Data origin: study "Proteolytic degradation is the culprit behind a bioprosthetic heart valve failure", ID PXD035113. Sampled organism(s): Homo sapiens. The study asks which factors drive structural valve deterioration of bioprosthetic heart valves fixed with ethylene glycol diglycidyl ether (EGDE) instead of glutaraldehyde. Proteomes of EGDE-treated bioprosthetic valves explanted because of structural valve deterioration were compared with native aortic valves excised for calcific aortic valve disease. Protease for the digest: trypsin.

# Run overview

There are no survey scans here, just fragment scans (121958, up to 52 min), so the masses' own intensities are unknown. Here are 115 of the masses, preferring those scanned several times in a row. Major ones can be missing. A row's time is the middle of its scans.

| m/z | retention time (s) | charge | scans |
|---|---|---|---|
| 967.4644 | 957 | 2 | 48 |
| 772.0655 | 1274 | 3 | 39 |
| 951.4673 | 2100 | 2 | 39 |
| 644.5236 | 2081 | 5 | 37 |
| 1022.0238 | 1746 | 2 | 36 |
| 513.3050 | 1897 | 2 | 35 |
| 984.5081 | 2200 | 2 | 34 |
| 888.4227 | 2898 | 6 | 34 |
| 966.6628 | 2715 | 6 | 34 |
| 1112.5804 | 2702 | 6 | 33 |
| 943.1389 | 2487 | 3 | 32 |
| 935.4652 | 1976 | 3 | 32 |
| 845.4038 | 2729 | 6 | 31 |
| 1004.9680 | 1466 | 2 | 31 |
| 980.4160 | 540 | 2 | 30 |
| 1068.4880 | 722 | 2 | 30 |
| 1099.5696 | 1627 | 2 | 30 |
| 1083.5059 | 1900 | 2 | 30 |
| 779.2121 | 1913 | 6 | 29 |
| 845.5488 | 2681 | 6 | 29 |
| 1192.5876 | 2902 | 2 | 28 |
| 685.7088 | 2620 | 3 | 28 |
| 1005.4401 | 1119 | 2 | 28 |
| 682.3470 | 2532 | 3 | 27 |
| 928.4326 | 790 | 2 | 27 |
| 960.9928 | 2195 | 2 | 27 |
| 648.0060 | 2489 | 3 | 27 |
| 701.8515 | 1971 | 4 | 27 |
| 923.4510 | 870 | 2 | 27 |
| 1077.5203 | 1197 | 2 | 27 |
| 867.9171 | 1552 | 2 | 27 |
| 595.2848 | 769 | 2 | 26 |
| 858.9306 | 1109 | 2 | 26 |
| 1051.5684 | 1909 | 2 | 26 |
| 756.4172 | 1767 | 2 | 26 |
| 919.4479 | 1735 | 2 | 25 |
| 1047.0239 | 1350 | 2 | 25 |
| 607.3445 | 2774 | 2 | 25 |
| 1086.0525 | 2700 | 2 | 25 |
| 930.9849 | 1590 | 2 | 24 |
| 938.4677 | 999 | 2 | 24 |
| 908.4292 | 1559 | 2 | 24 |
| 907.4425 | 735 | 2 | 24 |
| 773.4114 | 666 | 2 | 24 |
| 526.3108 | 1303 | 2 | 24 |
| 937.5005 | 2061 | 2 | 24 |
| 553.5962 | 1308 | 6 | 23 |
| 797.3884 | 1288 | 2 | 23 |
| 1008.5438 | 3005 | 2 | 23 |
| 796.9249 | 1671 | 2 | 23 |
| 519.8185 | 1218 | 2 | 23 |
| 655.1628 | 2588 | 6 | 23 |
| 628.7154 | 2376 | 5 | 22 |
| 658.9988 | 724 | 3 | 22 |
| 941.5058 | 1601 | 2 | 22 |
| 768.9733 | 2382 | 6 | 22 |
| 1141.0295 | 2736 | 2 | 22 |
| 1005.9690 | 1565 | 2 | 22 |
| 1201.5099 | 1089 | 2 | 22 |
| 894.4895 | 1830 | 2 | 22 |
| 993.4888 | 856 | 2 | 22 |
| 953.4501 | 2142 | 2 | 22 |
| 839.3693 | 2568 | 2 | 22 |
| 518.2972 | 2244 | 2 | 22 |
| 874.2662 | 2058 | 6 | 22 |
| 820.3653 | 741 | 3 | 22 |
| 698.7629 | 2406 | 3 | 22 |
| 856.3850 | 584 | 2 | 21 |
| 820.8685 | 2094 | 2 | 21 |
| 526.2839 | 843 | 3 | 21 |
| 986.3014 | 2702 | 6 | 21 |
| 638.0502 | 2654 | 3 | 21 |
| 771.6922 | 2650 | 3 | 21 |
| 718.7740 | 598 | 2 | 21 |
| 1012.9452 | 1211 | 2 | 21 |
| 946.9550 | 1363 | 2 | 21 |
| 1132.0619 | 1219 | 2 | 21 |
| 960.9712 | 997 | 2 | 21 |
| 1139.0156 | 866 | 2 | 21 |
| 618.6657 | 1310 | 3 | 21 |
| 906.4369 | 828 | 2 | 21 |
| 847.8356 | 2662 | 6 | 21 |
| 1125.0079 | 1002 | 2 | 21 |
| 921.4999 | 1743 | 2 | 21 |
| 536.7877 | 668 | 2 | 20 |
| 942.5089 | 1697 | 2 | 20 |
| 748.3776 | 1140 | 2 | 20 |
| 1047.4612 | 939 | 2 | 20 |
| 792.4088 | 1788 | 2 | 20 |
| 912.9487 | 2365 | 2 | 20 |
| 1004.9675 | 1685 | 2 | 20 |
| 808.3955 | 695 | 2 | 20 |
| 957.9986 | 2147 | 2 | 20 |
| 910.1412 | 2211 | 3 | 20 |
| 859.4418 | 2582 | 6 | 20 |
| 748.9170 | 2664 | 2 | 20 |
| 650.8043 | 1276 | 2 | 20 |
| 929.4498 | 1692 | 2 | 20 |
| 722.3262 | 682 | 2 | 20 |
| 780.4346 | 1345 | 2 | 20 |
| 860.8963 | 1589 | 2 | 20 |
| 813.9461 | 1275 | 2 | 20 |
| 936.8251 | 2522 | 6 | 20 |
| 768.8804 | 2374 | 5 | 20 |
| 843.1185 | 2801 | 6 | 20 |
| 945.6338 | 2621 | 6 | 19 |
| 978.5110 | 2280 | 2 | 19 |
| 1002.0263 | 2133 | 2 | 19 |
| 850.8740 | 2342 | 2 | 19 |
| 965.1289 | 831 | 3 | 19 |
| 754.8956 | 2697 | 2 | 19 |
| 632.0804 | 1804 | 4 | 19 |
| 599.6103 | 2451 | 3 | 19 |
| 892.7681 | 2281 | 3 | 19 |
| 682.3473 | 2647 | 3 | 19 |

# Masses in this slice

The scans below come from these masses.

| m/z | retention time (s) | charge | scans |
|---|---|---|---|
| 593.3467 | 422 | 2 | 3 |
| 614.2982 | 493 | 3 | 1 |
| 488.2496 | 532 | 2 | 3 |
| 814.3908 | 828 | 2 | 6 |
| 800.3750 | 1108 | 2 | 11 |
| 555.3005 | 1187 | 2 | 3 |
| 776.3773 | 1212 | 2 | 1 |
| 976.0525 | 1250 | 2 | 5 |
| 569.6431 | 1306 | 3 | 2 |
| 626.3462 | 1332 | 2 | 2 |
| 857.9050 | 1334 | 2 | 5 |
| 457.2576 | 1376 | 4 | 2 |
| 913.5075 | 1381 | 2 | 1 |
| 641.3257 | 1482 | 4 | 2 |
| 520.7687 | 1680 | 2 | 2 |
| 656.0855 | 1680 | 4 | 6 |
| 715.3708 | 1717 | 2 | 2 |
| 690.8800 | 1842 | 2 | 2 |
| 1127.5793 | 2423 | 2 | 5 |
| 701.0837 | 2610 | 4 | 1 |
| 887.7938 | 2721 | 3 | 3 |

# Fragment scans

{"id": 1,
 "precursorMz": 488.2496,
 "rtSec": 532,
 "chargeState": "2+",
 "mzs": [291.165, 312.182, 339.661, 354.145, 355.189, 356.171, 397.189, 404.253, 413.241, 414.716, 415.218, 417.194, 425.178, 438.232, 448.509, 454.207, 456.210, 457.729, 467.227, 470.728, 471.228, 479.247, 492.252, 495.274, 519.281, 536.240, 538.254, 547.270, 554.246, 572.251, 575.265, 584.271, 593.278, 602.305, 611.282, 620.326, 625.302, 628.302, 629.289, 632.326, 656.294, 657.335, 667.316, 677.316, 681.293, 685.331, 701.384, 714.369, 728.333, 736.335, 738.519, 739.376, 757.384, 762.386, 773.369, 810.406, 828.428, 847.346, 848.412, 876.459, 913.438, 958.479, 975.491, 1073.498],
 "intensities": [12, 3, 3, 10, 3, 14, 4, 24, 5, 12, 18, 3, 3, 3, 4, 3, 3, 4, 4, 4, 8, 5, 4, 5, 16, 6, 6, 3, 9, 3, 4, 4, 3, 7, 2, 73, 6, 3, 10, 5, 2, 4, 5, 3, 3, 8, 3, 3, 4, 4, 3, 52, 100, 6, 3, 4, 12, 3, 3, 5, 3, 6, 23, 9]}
Best match: FAHTDLSGK [0.99]
Assigned peaks: 757.38 -> y7, 620.33 -> y6, 739.38 -> y7-H2O, 404.25 -> y4, 975.49 -> parent, 519.28 -> y5, 356.17 -> b3, 414.72 -> y8^2, 828.43 -> y8, 291.17 -> y3, 354.15 -> int(HTD), 554.25 -> b5-H2O, 685.33 -> b6, 602.31 -> y6-H2O, 479.25 -> parent-H2O^2, 667.32 -> b6-H2O, 657.34 -> a6, 810.41 -> y8-H2O, 467.23 -> int(HTDL), 425.18 -> int(AHTD), 572.25 -> b5

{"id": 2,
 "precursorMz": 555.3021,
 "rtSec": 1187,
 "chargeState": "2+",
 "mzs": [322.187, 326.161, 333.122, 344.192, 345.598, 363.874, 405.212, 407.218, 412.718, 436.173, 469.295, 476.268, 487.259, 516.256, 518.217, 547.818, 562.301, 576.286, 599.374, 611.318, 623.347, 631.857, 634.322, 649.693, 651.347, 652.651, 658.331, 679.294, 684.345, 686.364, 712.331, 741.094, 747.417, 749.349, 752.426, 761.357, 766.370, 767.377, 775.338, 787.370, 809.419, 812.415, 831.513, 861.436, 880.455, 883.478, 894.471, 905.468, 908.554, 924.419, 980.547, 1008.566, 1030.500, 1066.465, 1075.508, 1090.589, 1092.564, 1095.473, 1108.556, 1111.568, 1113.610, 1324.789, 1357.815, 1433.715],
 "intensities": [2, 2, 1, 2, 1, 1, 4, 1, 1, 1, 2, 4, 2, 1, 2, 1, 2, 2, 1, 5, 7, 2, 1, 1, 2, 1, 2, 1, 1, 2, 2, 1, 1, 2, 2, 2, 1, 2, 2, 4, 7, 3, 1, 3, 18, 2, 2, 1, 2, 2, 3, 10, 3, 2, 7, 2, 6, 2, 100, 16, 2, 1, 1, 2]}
Best match: TKAWFLESK [0.99]
Assigned peaks: 880.46 -> y7, 1008.57 -> y8, 623.35 -> y5, 809.42 -> y6, 476.27 -> y4, 405.21 -> y6^2, 487.26 -> b4, 747.42 -> b6

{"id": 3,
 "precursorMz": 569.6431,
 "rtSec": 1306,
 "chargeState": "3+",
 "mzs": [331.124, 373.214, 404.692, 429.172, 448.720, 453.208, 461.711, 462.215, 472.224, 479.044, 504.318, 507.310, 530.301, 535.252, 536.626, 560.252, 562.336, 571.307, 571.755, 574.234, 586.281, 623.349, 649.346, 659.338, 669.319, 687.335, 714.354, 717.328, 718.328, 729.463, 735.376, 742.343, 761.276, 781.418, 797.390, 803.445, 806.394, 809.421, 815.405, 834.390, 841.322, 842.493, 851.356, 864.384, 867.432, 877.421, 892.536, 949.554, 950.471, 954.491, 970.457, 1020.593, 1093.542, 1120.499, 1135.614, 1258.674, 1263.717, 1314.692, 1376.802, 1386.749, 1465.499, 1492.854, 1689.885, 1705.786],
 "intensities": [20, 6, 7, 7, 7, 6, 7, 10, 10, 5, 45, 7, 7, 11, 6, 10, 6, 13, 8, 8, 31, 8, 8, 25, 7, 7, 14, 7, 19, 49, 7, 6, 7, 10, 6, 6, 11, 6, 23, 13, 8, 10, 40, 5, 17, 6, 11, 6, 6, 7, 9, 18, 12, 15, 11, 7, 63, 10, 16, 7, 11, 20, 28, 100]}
Best match: TNDIKDAGYPKPIFK [0.99]
Assigned peaks: 1263.72 -> y11, 729.46 -> y6, 504.32 -> y4, 659.34 -> a6, 815.41 -> b8, 331.12 -> b3, 1020.59 -> y9, 1376.80 -> y12, 892.54 -> y7, 1135.61 -> y10, 623.35 -> y11-H2O^2, 687.34 -> b6, 669.32 -> b6-H2O, 797.39 -> b8-H2O, 949.55 -> y8, 803.45 -> y14^2

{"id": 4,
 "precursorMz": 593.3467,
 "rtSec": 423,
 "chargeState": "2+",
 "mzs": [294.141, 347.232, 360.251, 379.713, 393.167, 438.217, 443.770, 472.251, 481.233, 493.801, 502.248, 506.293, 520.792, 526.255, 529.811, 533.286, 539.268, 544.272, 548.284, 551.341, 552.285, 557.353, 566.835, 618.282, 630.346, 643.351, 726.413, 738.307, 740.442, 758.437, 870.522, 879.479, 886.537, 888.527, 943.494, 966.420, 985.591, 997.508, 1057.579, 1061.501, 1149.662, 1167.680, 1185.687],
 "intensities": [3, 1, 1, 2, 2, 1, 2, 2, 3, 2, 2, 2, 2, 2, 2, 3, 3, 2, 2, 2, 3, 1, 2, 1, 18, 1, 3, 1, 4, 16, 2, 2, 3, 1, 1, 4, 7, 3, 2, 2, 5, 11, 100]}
Best match: AEVKKPGESLK [0.99]
Assigned peaks: 1185.69 -> parent, 630.35 -> y6, 758.44 -> y7, 985.59 -> y9, 740.44 -> y7-H2O, 886.54 -> y8, 533.29 -> y5, 443.77 -> y8^2, 347.23 -> y3

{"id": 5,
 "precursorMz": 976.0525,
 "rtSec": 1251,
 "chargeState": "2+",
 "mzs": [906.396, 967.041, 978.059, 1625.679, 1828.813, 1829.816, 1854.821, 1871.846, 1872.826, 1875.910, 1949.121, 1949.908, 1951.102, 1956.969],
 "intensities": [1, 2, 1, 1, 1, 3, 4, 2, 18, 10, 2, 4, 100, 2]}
Best match: KVLLDGVQNPRAEDLVGK [0.60]
Assigned peaks: 1951.10 -> parent, 967.04 -> parent-H2O^2

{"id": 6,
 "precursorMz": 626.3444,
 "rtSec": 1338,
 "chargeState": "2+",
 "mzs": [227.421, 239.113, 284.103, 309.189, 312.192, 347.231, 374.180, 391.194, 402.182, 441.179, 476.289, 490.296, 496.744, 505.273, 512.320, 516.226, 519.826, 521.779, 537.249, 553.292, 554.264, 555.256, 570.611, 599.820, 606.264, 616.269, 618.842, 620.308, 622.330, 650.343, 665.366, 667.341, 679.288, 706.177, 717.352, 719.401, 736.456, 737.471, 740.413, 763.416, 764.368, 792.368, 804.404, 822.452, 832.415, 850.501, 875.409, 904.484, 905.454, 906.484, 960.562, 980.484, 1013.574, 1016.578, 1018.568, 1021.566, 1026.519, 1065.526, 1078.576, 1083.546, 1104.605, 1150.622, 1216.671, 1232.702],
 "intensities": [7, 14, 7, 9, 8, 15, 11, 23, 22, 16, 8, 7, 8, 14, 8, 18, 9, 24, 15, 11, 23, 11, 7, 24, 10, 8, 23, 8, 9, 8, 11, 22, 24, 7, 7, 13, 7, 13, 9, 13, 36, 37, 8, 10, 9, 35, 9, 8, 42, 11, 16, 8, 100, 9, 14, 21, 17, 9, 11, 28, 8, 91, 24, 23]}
Best match: THYNYLILSK [0.99]
Assigned peaks: 1013.57 -> y8, 1150.62 -> y9, 905.45 -> b7, 792.37 -> b6, 850.50 -> y7, 679.29 -> b5, 554.26 -> int(YNYL), 402.18 -> b3, 516.23 -> b4, 441.18 -> int(YNY), 347.23 -> y3, 239.11 -> b2, 553.29 -> b9^2, 374.18 -> a3, 736.46 -> y6

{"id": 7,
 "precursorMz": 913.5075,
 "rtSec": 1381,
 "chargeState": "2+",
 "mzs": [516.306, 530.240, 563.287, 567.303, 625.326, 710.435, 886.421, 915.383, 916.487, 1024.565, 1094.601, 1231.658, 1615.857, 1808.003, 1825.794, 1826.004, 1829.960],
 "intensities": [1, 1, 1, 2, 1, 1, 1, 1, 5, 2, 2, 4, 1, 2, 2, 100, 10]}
Best match: PLVWVHASPEHVVVTR [0.85]
Assigned peaks: 1826.00 -> parent, 1231.66 -> y11, 1094.60 -> y10, 710.44 -> y6, 1615.86 -> y14

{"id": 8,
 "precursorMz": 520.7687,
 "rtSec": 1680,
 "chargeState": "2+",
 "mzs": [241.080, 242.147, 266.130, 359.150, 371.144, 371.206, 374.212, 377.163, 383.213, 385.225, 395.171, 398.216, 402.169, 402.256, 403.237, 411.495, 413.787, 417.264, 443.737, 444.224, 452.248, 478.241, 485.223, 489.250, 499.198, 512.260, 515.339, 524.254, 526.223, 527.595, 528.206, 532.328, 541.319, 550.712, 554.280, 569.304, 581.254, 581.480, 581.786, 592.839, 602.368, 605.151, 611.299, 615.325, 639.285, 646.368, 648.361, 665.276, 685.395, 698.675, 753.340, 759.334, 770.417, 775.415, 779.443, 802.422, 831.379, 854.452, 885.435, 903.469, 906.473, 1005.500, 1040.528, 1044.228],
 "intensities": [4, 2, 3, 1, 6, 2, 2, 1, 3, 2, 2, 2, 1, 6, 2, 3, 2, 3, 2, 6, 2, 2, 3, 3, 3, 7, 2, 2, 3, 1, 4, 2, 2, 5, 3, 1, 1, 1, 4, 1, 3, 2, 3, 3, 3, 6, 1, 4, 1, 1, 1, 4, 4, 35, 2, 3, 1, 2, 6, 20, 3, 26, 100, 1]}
Best match: HQEMIGGLR [0.99]
Assigned peaks: 775.42 -> y7, 903.47 -> y8, 512.26 -> parent-NH3^2, 646.37 -> y6, 402.26 -> y4, 266.13 -> b2, 611.30 -> a5, 639.29 -> b5, 515.34 -> y5, 385.23 -> y4-NH3, 452.25 -> y8^2, 443.74 -> y8-NH3^2, 395.17 -> b3, 753.34 -> b7, 377.16 -> b3-H2O

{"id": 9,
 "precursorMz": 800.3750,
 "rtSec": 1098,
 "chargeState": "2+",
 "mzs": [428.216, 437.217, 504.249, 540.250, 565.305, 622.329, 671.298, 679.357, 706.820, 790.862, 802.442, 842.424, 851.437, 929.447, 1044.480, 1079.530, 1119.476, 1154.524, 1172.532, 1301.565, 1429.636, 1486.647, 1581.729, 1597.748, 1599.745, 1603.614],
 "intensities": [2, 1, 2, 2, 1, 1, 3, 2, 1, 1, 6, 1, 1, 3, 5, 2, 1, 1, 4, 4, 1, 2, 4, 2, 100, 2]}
Best match: LGQEQDSYGGKFDR [0.99]
Assigned peaks: 1599.75 -> parent, 1044.48 -> y9, 1172.53 -> y10, 1301.57 -> y11, 929.45 -> y8, 671.30 -> b6, 1486.65 -> y13, 679.36 -> y6, 428.22 -> b4, 842.42 -> y7, 1154.52 -> y10-H2O, 706.82 -> y12-NH3^2, 437.22 -> y3, 565.31 -> y4, 622.33 -> y5, 1429.64 -> y12

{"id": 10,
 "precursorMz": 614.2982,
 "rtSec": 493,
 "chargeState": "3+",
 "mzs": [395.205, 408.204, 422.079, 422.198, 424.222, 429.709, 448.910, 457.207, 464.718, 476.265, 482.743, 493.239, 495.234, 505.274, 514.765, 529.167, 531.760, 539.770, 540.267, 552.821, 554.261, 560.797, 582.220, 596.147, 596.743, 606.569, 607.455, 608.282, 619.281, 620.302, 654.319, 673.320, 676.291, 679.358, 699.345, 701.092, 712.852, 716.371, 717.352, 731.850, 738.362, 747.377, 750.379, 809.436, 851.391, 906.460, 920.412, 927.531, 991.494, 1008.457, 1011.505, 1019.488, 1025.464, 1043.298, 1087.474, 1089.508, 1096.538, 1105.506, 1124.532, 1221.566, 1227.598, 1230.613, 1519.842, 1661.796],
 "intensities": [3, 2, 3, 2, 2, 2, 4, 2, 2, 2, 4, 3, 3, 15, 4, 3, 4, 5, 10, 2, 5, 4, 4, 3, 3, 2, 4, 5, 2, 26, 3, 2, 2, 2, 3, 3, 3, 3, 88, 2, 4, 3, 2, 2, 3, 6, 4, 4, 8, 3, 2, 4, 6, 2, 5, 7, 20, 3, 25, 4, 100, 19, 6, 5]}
Best match: DNLQHKDSSVPN[Deamidated]TGTAR [0.90]
Assigned peaks: 717.35 -> y7, 620.30 -> y6, 1124.53 -> b10, 1096.54 -> a10, 505.27 -> y5, 1025.46 -> b9, 608.28 -> b5, 554.26 -> b10-NH3^2, 1221.57 -> b11, 920.41 -> b8-H2O, 699.35 -> y7-H2O, 1105.51 -> y11, 1008.46 -> b9-NH3, 851.39 -> b7

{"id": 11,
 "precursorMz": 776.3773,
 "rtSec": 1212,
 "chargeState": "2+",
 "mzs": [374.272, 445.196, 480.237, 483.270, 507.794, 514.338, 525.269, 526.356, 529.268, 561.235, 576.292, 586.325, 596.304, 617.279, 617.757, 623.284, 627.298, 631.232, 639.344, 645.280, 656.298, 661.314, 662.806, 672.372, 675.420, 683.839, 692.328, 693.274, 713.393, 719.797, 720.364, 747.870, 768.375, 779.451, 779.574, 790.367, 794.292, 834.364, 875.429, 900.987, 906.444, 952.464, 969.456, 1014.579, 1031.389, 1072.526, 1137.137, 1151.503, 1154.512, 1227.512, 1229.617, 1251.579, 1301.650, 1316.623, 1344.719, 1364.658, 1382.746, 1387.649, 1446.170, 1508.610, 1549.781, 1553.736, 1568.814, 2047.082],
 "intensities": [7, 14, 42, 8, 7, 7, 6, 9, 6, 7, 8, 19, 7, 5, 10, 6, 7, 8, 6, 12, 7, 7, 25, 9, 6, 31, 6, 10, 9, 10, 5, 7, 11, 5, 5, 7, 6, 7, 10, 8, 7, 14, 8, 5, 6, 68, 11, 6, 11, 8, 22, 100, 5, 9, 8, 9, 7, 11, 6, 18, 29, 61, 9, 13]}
Best match: WHGVPGQVDAAMAGR [0.45]
Assigned peaks: 1072.53 -> y11, 480.24 -> b4, 576.29 -> y6

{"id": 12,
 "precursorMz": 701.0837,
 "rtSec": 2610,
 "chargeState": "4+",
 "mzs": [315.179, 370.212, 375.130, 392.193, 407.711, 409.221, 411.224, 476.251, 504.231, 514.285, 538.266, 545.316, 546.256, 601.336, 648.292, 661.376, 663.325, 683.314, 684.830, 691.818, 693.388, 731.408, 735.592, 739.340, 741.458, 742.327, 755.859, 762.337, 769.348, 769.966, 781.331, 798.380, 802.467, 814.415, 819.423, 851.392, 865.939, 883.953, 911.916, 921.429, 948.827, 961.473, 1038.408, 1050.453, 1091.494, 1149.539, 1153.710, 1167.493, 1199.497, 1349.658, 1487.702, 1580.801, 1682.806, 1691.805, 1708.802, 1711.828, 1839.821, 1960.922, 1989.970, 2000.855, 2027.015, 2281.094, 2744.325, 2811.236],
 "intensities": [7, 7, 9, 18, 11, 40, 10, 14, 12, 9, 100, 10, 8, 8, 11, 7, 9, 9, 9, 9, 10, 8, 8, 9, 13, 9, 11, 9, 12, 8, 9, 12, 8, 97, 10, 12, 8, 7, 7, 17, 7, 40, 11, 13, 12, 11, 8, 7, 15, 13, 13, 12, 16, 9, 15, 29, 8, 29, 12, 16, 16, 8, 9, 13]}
Best match: DVC[Carbamidomethyl]KN[Ammonia-loss]YAEAKDVFLGM[Oxidation]FLYEYAR [0.25]
Assigned peaks: 538.27 -> y4, 814.42 -> y6, 409.22 -> y3, 961.47 -> y7, 392.19 -> y3-NH3, 798.38 -> b20^3, 1091.49 -> y8-NH3, 407.71 -> y6^2, 375.13 -> b3, 683.31 -> y5-H2O, 762.34 -> b13^2, 2281.09 -> y19-H2O, 546.26 -> b14^3, 911.92 -> b16-H2O^2

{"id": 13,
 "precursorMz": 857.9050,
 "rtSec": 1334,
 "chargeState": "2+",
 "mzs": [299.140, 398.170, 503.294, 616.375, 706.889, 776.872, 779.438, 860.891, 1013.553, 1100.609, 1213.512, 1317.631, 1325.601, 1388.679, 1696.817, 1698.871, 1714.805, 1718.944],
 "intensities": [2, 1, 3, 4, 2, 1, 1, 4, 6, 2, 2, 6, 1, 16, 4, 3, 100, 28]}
Best match: YYAGGCSPHYILNTR [0.99]
Assigned peaks: 1714.81 -> parent, 1388.68 -> y13, 1317.63 -> y12, 1013.55 -> y8, 616.38 -> y5, 503.29 -> y4, 299.14 -> a2, 779.44 -> y6, 1325.60 -> b12, 398.17 -> b3

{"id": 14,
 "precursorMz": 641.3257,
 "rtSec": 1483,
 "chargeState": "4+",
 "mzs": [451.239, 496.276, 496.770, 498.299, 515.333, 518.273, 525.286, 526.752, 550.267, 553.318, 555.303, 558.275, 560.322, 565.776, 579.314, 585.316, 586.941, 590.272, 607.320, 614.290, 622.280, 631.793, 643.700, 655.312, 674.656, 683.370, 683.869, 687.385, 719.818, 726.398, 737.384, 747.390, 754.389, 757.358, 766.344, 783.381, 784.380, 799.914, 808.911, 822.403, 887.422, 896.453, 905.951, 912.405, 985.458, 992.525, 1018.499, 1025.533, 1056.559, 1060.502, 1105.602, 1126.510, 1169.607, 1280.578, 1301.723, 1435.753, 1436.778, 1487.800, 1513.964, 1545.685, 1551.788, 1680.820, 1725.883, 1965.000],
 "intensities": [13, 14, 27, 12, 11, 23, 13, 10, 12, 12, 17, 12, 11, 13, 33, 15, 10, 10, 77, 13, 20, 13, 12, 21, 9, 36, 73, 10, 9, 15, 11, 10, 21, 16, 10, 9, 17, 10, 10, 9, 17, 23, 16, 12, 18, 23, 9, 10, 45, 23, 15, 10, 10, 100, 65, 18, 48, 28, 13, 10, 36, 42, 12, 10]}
Best match: QKPD[Dehydrated]GVFQEDAPVIHQEM[Oxidation]IGGLR [0.20]; alternatively QKPDGVFQED[Dehydrated]APVIHQEM[Oxidation]IGGLR [0.10]; alternatively QKPDGVFQE[Dehydrated]DAPVIHQEM[Oxidation]IGGLR [0.05]
These differ only in where the modification sits.
Assigned peaks under the best match: 607.32 -> b6, 1436.78 -> y13, 1680.82 -> y15, 683.37 -> y12^2, 1551.79 -> y14, 1487.80 -> y14-CH4SO, 896.45 -> y16-NH3^2, 992.53 -> y9-CH4SO, 754.39 -> b7, 726.40 -> a7, 585.32 -> y10^2, 451.24 -> y8-H2O^2, 498.30 -> y5-NH3, 515.33 -> y5, 1169.61 -> y10, 590.27 -> b11-H2O^2, 1126.51 -> b10, 822.40 -> b15^2

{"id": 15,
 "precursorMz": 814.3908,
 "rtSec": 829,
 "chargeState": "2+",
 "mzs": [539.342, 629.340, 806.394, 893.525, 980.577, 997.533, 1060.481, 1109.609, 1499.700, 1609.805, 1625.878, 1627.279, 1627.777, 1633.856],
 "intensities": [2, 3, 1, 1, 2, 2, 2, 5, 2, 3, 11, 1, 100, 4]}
Best match: [Gln->pyro-Glu]-QEYDESGPSIVHRK [0.90]
Assigned peaks: 1627.78 -> parent, 1109.61 -> y10, 980.58 -> y9, 539.34 -> y4, 1499.70 -> y13-NH3, 893.53 -> y8

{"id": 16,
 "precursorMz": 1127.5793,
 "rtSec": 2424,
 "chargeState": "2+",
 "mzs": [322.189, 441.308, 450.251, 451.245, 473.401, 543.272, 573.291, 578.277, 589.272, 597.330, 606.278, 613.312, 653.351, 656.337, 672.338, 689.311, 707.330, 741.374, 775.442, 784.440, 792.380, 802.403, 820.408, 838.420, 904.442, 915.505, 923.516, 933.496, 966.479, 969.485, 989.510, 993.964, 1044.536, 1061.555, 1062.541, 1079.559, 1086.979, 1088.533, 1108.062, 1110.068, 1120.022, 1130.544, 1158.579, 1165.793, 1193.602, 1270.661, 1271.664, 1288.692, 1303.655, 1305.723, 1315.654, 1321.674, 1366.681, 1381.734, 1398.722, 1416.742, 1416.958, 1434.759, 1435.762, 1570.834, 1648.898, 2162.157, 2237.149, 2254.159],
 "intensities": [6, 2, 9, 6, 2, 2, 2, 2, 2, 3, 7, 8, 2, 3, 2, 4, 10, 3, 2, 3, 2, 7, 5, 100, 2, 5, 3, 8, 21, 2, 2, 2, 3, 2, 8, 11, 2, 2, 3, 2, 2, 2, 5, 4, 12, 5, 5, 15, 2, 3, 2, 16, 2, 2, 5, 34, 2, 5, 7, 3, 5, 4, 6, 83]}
Best match: TLDEFTIIQNLQPQYQFR [0.99]
Assigned peaks: 838.42 -> y6, 2254.16 -> parent, 1416.74 -> b12, 966.48 -> y7, 1321.67 -> y10, 1288.69 -> b11, 1193.60 -> y9, 1079.56 -> y8, 707.33 -> b6, 450.25 -> y3, 933.50 -> b8, 1062.54 -> y8-NH3, 613.31 -> y4, 1435.76 -> y11+i, 606.28 -> b5, 802.40 -> b7-H2O, 322.19 -> y2, 1434.76 -> y11, 1158.58 -> b10-NH3, 1648.90 -> y13, 1271.66 -> b11-NH3, 1398.72 -> b12-H2O, 1270.66 -> b11-H2O, 820.41 -> b7, 689.31 -> b6-H2O, 741.37 -> y5, 1044.54 -> b9-NH3, 1061.56 -> b9

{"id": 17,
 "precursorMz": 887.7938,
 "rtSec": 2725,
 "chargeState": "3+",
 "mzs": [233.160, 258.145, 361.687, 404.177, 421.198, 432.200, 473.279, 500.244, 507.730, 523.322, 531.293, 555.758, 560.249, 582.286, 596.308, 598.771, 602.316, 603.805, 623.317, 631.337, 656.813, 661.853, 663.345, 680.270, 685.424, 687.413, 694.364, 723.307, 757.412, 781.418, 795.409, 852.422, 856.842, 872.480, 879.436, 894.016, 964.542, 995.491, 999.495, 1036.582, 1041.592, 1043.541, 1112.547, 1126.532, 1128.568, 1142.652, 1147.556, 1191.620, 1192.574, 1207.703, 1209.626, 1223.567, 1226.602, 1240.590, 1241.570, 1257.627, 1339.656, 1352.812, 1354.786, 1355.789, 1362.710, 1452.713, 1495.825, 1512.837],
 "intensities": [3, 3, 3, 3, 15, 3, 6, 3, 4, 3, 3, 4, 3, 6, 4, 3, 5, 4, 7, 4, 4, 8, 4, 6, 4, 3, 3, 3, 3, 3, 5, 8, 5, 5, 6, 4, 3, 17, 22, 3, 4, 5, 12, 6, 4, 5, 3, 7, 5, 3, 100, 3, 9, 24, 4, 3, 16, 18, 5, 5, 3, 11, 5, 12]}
Best match: QAPGQGLE[Methyl]WMGGIIPIFGTANYAQK [0.30]
Assigned peaks: 1209.63 -> y11, 999.50 -> y9, 1339.66 -> b13, 1452.71 -> b14, 661.85 -> y12^2, 852.42 -> y8, 623.32 -> y5, 1191.62 -> y11-H2O, 795.41 -> b8, 596.31 -> y11-H2O^2, 500.24 -> y9^2, 258.15 -> y2-NH3, 694.36 -> y6

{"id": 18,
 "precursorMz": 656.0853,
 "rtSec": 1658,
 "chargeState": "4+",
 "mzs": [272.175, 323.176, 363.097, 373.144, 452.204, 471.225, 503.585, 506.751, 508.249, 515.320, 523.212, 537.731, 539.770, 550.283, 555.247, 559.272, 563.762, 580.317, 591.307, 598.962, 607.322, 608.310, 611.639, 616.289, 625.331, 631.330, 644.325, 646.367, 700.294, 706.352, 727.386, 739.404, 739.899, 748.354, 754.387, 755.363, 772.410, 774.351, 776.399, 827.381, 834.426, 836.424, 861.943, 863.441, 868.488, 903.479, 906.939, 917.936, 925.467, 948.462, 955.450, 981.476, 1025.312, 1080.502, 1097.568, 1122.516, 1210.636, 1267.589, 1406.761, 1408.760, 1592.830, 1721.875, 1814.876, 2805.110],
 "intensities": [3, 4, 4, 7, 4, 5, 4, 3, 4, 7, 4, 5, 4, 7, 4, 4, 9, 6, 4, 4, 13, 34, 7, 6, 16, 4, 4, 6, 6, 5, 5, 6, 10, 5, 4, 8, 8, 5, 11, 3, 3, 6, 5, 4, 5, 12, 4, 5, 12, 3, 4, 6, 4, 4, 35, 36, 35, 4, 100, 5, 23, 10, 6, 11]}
Best match: QKPDGVFQEDAPVIH[Carbamidomethyl]QEMIGGLR [0.75]
Assigned peaks: 1406.76 -> y12, 1210.64 -> y10, 1097.57 -> y9, 608.31 -> b6-NH3, 1592.83 -> y14, 625.33 -> b6, 607.32 -> b6-H2O, 925.47 -> y16^2, 903.48 -> y8, 1721.88 -> y15, 739.90 -> y13^2+i, 563.76 -> b10-H2O^2, 755.36 -> b7-NH3, 772.41 -> b7, 515.32 -> y5, 646.37 -> y6, 739.40 -> y13^2, 706.35 -> b13^2, 754.39 -> b7-H2O, 508.25 -> b5-H2O

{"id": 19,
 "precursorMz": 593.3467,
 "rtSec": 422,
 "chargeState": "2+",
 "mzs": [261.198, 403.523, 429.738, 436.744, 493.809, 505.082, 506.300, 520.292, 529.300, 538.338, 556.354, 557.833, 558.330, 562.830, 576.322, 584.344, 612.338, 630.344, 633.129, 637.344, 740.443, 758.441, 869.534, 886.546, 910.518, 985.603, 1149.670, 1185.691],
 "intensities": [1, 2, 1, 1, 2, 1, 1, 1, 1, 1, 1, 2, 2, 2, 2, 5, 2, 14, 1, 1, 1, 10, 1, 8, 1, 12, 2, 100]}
The same precursor as scan 4 and at about the same time. Shared peaks include that scan's y6, y7, y8 and y9.
Best match: AEVKKPGESLK [0.99]
Assigned peaks: 1185.69 -> parent, 630.34 -> y6, 985.60 -> y9, 758.44 -> y7, 886.55 -> y8, 584.34 -> parent-H2O^2, 612.34 -> y6-H2O, 557.83 -> y10^2, 538.34 -> b5-H2O, 556.35 -> b5, 520.29 -> b10^2, 740.44 -> y7-H2O

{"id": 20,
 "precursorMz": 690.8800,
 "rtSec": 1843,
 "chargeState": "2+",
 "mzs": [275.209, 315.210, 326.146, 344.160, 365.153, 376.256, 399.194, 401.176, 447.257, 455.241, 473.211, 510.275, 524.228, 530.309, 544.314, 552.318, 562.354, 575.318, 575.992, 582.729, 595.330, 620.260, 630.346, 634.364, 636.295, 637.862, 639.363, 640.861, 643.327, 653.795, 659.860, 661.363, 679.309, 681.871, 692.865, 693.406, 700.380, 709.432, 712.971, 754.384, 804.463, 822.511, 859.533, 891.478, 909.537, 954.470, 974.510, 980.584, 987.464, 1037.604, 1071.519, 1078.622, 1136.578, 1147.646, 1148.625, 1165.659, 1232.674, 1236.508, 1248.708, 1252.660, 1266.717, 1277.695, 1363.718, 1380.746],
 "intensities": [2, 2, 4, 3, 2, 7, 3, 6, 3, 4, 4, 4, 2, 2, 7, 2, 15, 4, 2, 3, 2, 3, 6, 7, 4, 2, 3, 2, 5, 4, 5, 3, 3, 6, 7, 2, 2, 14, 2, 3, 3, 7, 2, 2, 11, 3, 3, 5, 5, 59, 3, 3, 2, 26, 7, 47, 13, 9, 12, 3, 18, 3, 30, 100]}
Best match: NTQGASLFSVTKK [0.99]
Assigned peaks: 1380.75 -> parent, 1037.60 -> y10, 1165.66 -> y11, 1147.65 -> y11-H2O, 1266.72 -> y12, 562.35 -> y5, 709.43 -> y6, 1248.71 -> y12-H2O, 909.54 -> y8, 822.51 -> y7, 1148.63 -> y11-NH3, 376.26 -> y3, 401.18 -> b4, 681.87 -> parent-H2O^2, 980.58 -> y9, 326.15 -> b3-H2O, 344.16 -> b3, 275.21 -> y2

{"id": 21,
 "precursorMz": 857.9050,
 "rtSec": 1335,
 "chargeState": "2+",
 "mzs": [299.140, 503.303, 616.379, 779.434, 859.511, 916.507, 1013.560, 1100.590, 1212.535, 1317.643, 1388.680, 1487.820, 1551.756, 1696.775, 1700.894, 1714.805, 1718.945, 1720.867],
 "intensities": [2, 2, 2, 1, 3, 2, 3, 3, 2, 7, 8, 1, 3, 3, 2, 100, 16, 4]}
Same precursor as scan 13 and at about the same time. The peaks in common include that scan's y4, y5, y6, y8, y12 and y13.
Best match: YYAGGCSPHYILNTR [0.99]
Assigned peaks: 1714.81 -> parent, 1388.68 -> y13, 1317.64 -> y12, 1551.76 -> y14, 1013.56 -> y8, 1100.59 -> y9, 616.38 -> y5, 503.30 -> y4, 1212.54 -> b11, 916.51 -> y7, 299.14 -> a2, 779.43 -> y6

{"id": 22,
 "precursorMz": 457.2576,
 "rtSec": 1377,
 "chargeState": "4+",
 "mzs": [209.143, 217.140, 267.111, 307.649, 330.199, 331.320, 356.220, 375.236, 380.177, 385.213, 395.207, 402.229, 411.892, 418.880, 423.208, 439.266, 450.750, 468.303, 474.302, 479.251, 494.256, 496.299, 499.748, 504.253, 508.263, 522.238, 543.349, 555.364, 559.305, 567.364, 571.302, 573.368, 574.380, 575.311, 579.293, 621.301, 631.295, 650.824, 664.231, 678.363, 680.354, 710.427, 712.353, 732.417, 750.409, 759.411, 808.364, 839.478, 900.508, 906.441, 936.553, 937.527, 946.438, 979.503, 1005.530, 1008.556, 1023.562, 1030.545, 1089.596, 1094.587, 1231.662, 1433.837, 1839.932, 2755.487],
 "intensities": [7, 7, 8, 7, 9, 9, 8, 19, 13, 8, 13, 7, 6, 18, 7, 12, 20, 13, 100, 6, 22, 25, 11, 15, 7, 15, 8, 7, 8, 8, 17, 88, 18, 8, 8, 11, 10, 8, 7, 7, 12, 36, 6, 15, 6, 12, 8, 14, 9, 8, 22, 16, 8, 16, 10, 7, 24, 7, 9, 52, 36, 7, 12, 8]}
The same neutral mass as scan 7, at another charge and at about the same time. The peaks in common include scan 7's y6, y10 and y11.
Best match: PLVWVHASPEHVVVTR [0.98]
Assigned peaks: 474.30 -> y4, 573.37 -> y5, 1094.59 -> y10, 1231.66 -> y11, 710.43 -> y6, 496.30 -> b4, 1023.56 -> y9, 375.24 -> y3, 732.42 -> b6, 839.48 -> y7, 1005.53 -> y9-H2O, 555.36 -> y5-H2O, 402.23 -> b7^2

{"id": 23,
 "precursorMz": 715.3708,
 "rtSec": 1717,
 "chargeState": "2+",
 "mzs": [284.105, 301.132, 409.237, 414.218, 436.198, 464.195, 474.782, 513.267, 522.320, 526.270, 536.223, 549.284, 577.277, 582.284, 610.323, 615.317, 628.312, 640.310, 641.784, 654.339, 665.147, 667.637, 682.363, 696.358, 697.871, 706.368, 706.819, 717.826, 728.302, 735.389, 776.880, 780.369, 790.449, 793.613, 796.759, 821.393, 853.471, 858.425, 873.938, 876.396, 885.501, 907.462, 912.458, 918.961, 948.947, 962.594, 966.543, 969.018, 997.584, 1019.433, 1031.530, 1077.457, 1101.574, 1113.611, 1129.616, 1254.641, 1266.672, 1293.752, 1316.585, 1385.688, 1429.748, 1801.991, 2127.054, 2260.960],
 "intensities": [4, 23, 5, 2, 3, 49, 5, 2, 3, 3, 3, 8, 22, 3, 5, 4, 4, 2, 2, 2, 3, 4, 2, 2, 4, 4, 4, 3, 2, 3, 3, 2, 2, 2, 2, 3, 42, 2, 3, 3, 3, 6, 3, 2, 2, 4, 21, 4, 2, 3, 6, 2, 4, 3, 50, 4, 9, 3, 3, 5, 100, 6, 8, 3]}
Best match: YHYLPFSLPHR [0.99]
Assigned peaks: 1129.62 -> y9, 464.20 -> b3, 853.47 -> y7, 301.13 -> b2, 577.28 -> b4, 966.54 -> y8, 1266.67 -> y10, 549.28 -> a4, 409.24 -> y3, 474.78 -> y8-H2O^2, 706.37 -> parent-H2O^2, 628.31 -> b10^2, 522.32 -> y4, 821.39 -> b6, 436.20 -> a3

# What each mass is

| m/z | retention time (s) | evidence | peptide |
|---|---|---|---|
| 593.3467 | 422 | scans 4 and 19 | AEVKKPGESLK |
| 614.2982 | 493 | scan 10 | DNLQHKDSSVPN[Deamidated]TGTAR |
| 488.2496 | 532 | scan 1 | FAHTDLSGK |
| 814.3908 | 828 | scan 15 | [Gln->pyro-Glu]-QEYDESGPSIVHRK |
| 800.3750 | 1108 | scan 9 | LGQEQDSYGGKFDR |
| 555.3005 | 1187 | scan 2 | TKAWFLESK |
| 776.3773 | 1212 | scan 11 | WHGVPGQVDAAMAGR (only a guess) |
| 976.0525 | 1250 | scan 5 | KVLLDGVQNPRAEDLVGK (uncertain) |
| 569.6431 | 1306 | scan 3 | TNDIKDAGYPKPIFK |
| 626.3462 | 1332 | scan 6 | THYNYLILSK |
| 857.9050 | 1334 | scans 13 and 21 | YYAGGCSPHYILNTR |
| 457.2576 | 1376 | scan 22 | PLVWVHASPEHVVVTR |
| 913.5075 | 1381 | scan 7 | PLVWVHASPEHVVVTR |
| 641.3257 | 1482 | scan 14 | QKPD[Dehydrated]GVFQEDAPVIHQEM[Oxidation]IGGLR (only a guess) |
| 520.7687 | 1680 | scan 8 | HQEMIGGLR |
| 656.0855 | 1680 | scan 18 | QKPDGVFQEDAPVIH[Carbamidomethyl]QEMIGGLR (uncertain) |
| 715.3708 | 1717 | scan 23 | YHYLPFSLPHR |
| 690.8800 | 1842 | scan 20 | NTQGASLFSVTKK |
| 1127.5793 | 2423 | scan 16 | TLDEFTIIQNLQPQYQFR |
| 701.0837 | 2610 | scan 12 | DVC[Carbamidomethyl]KN[Ammonia-loss]YAEAKDVFLGM[Oxidation]FLYEYAR (only a guess) |
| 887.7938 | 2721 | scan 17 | QAPGQGLE[Methyl]WMGGIIPIFGTANYAQK (only a guess) |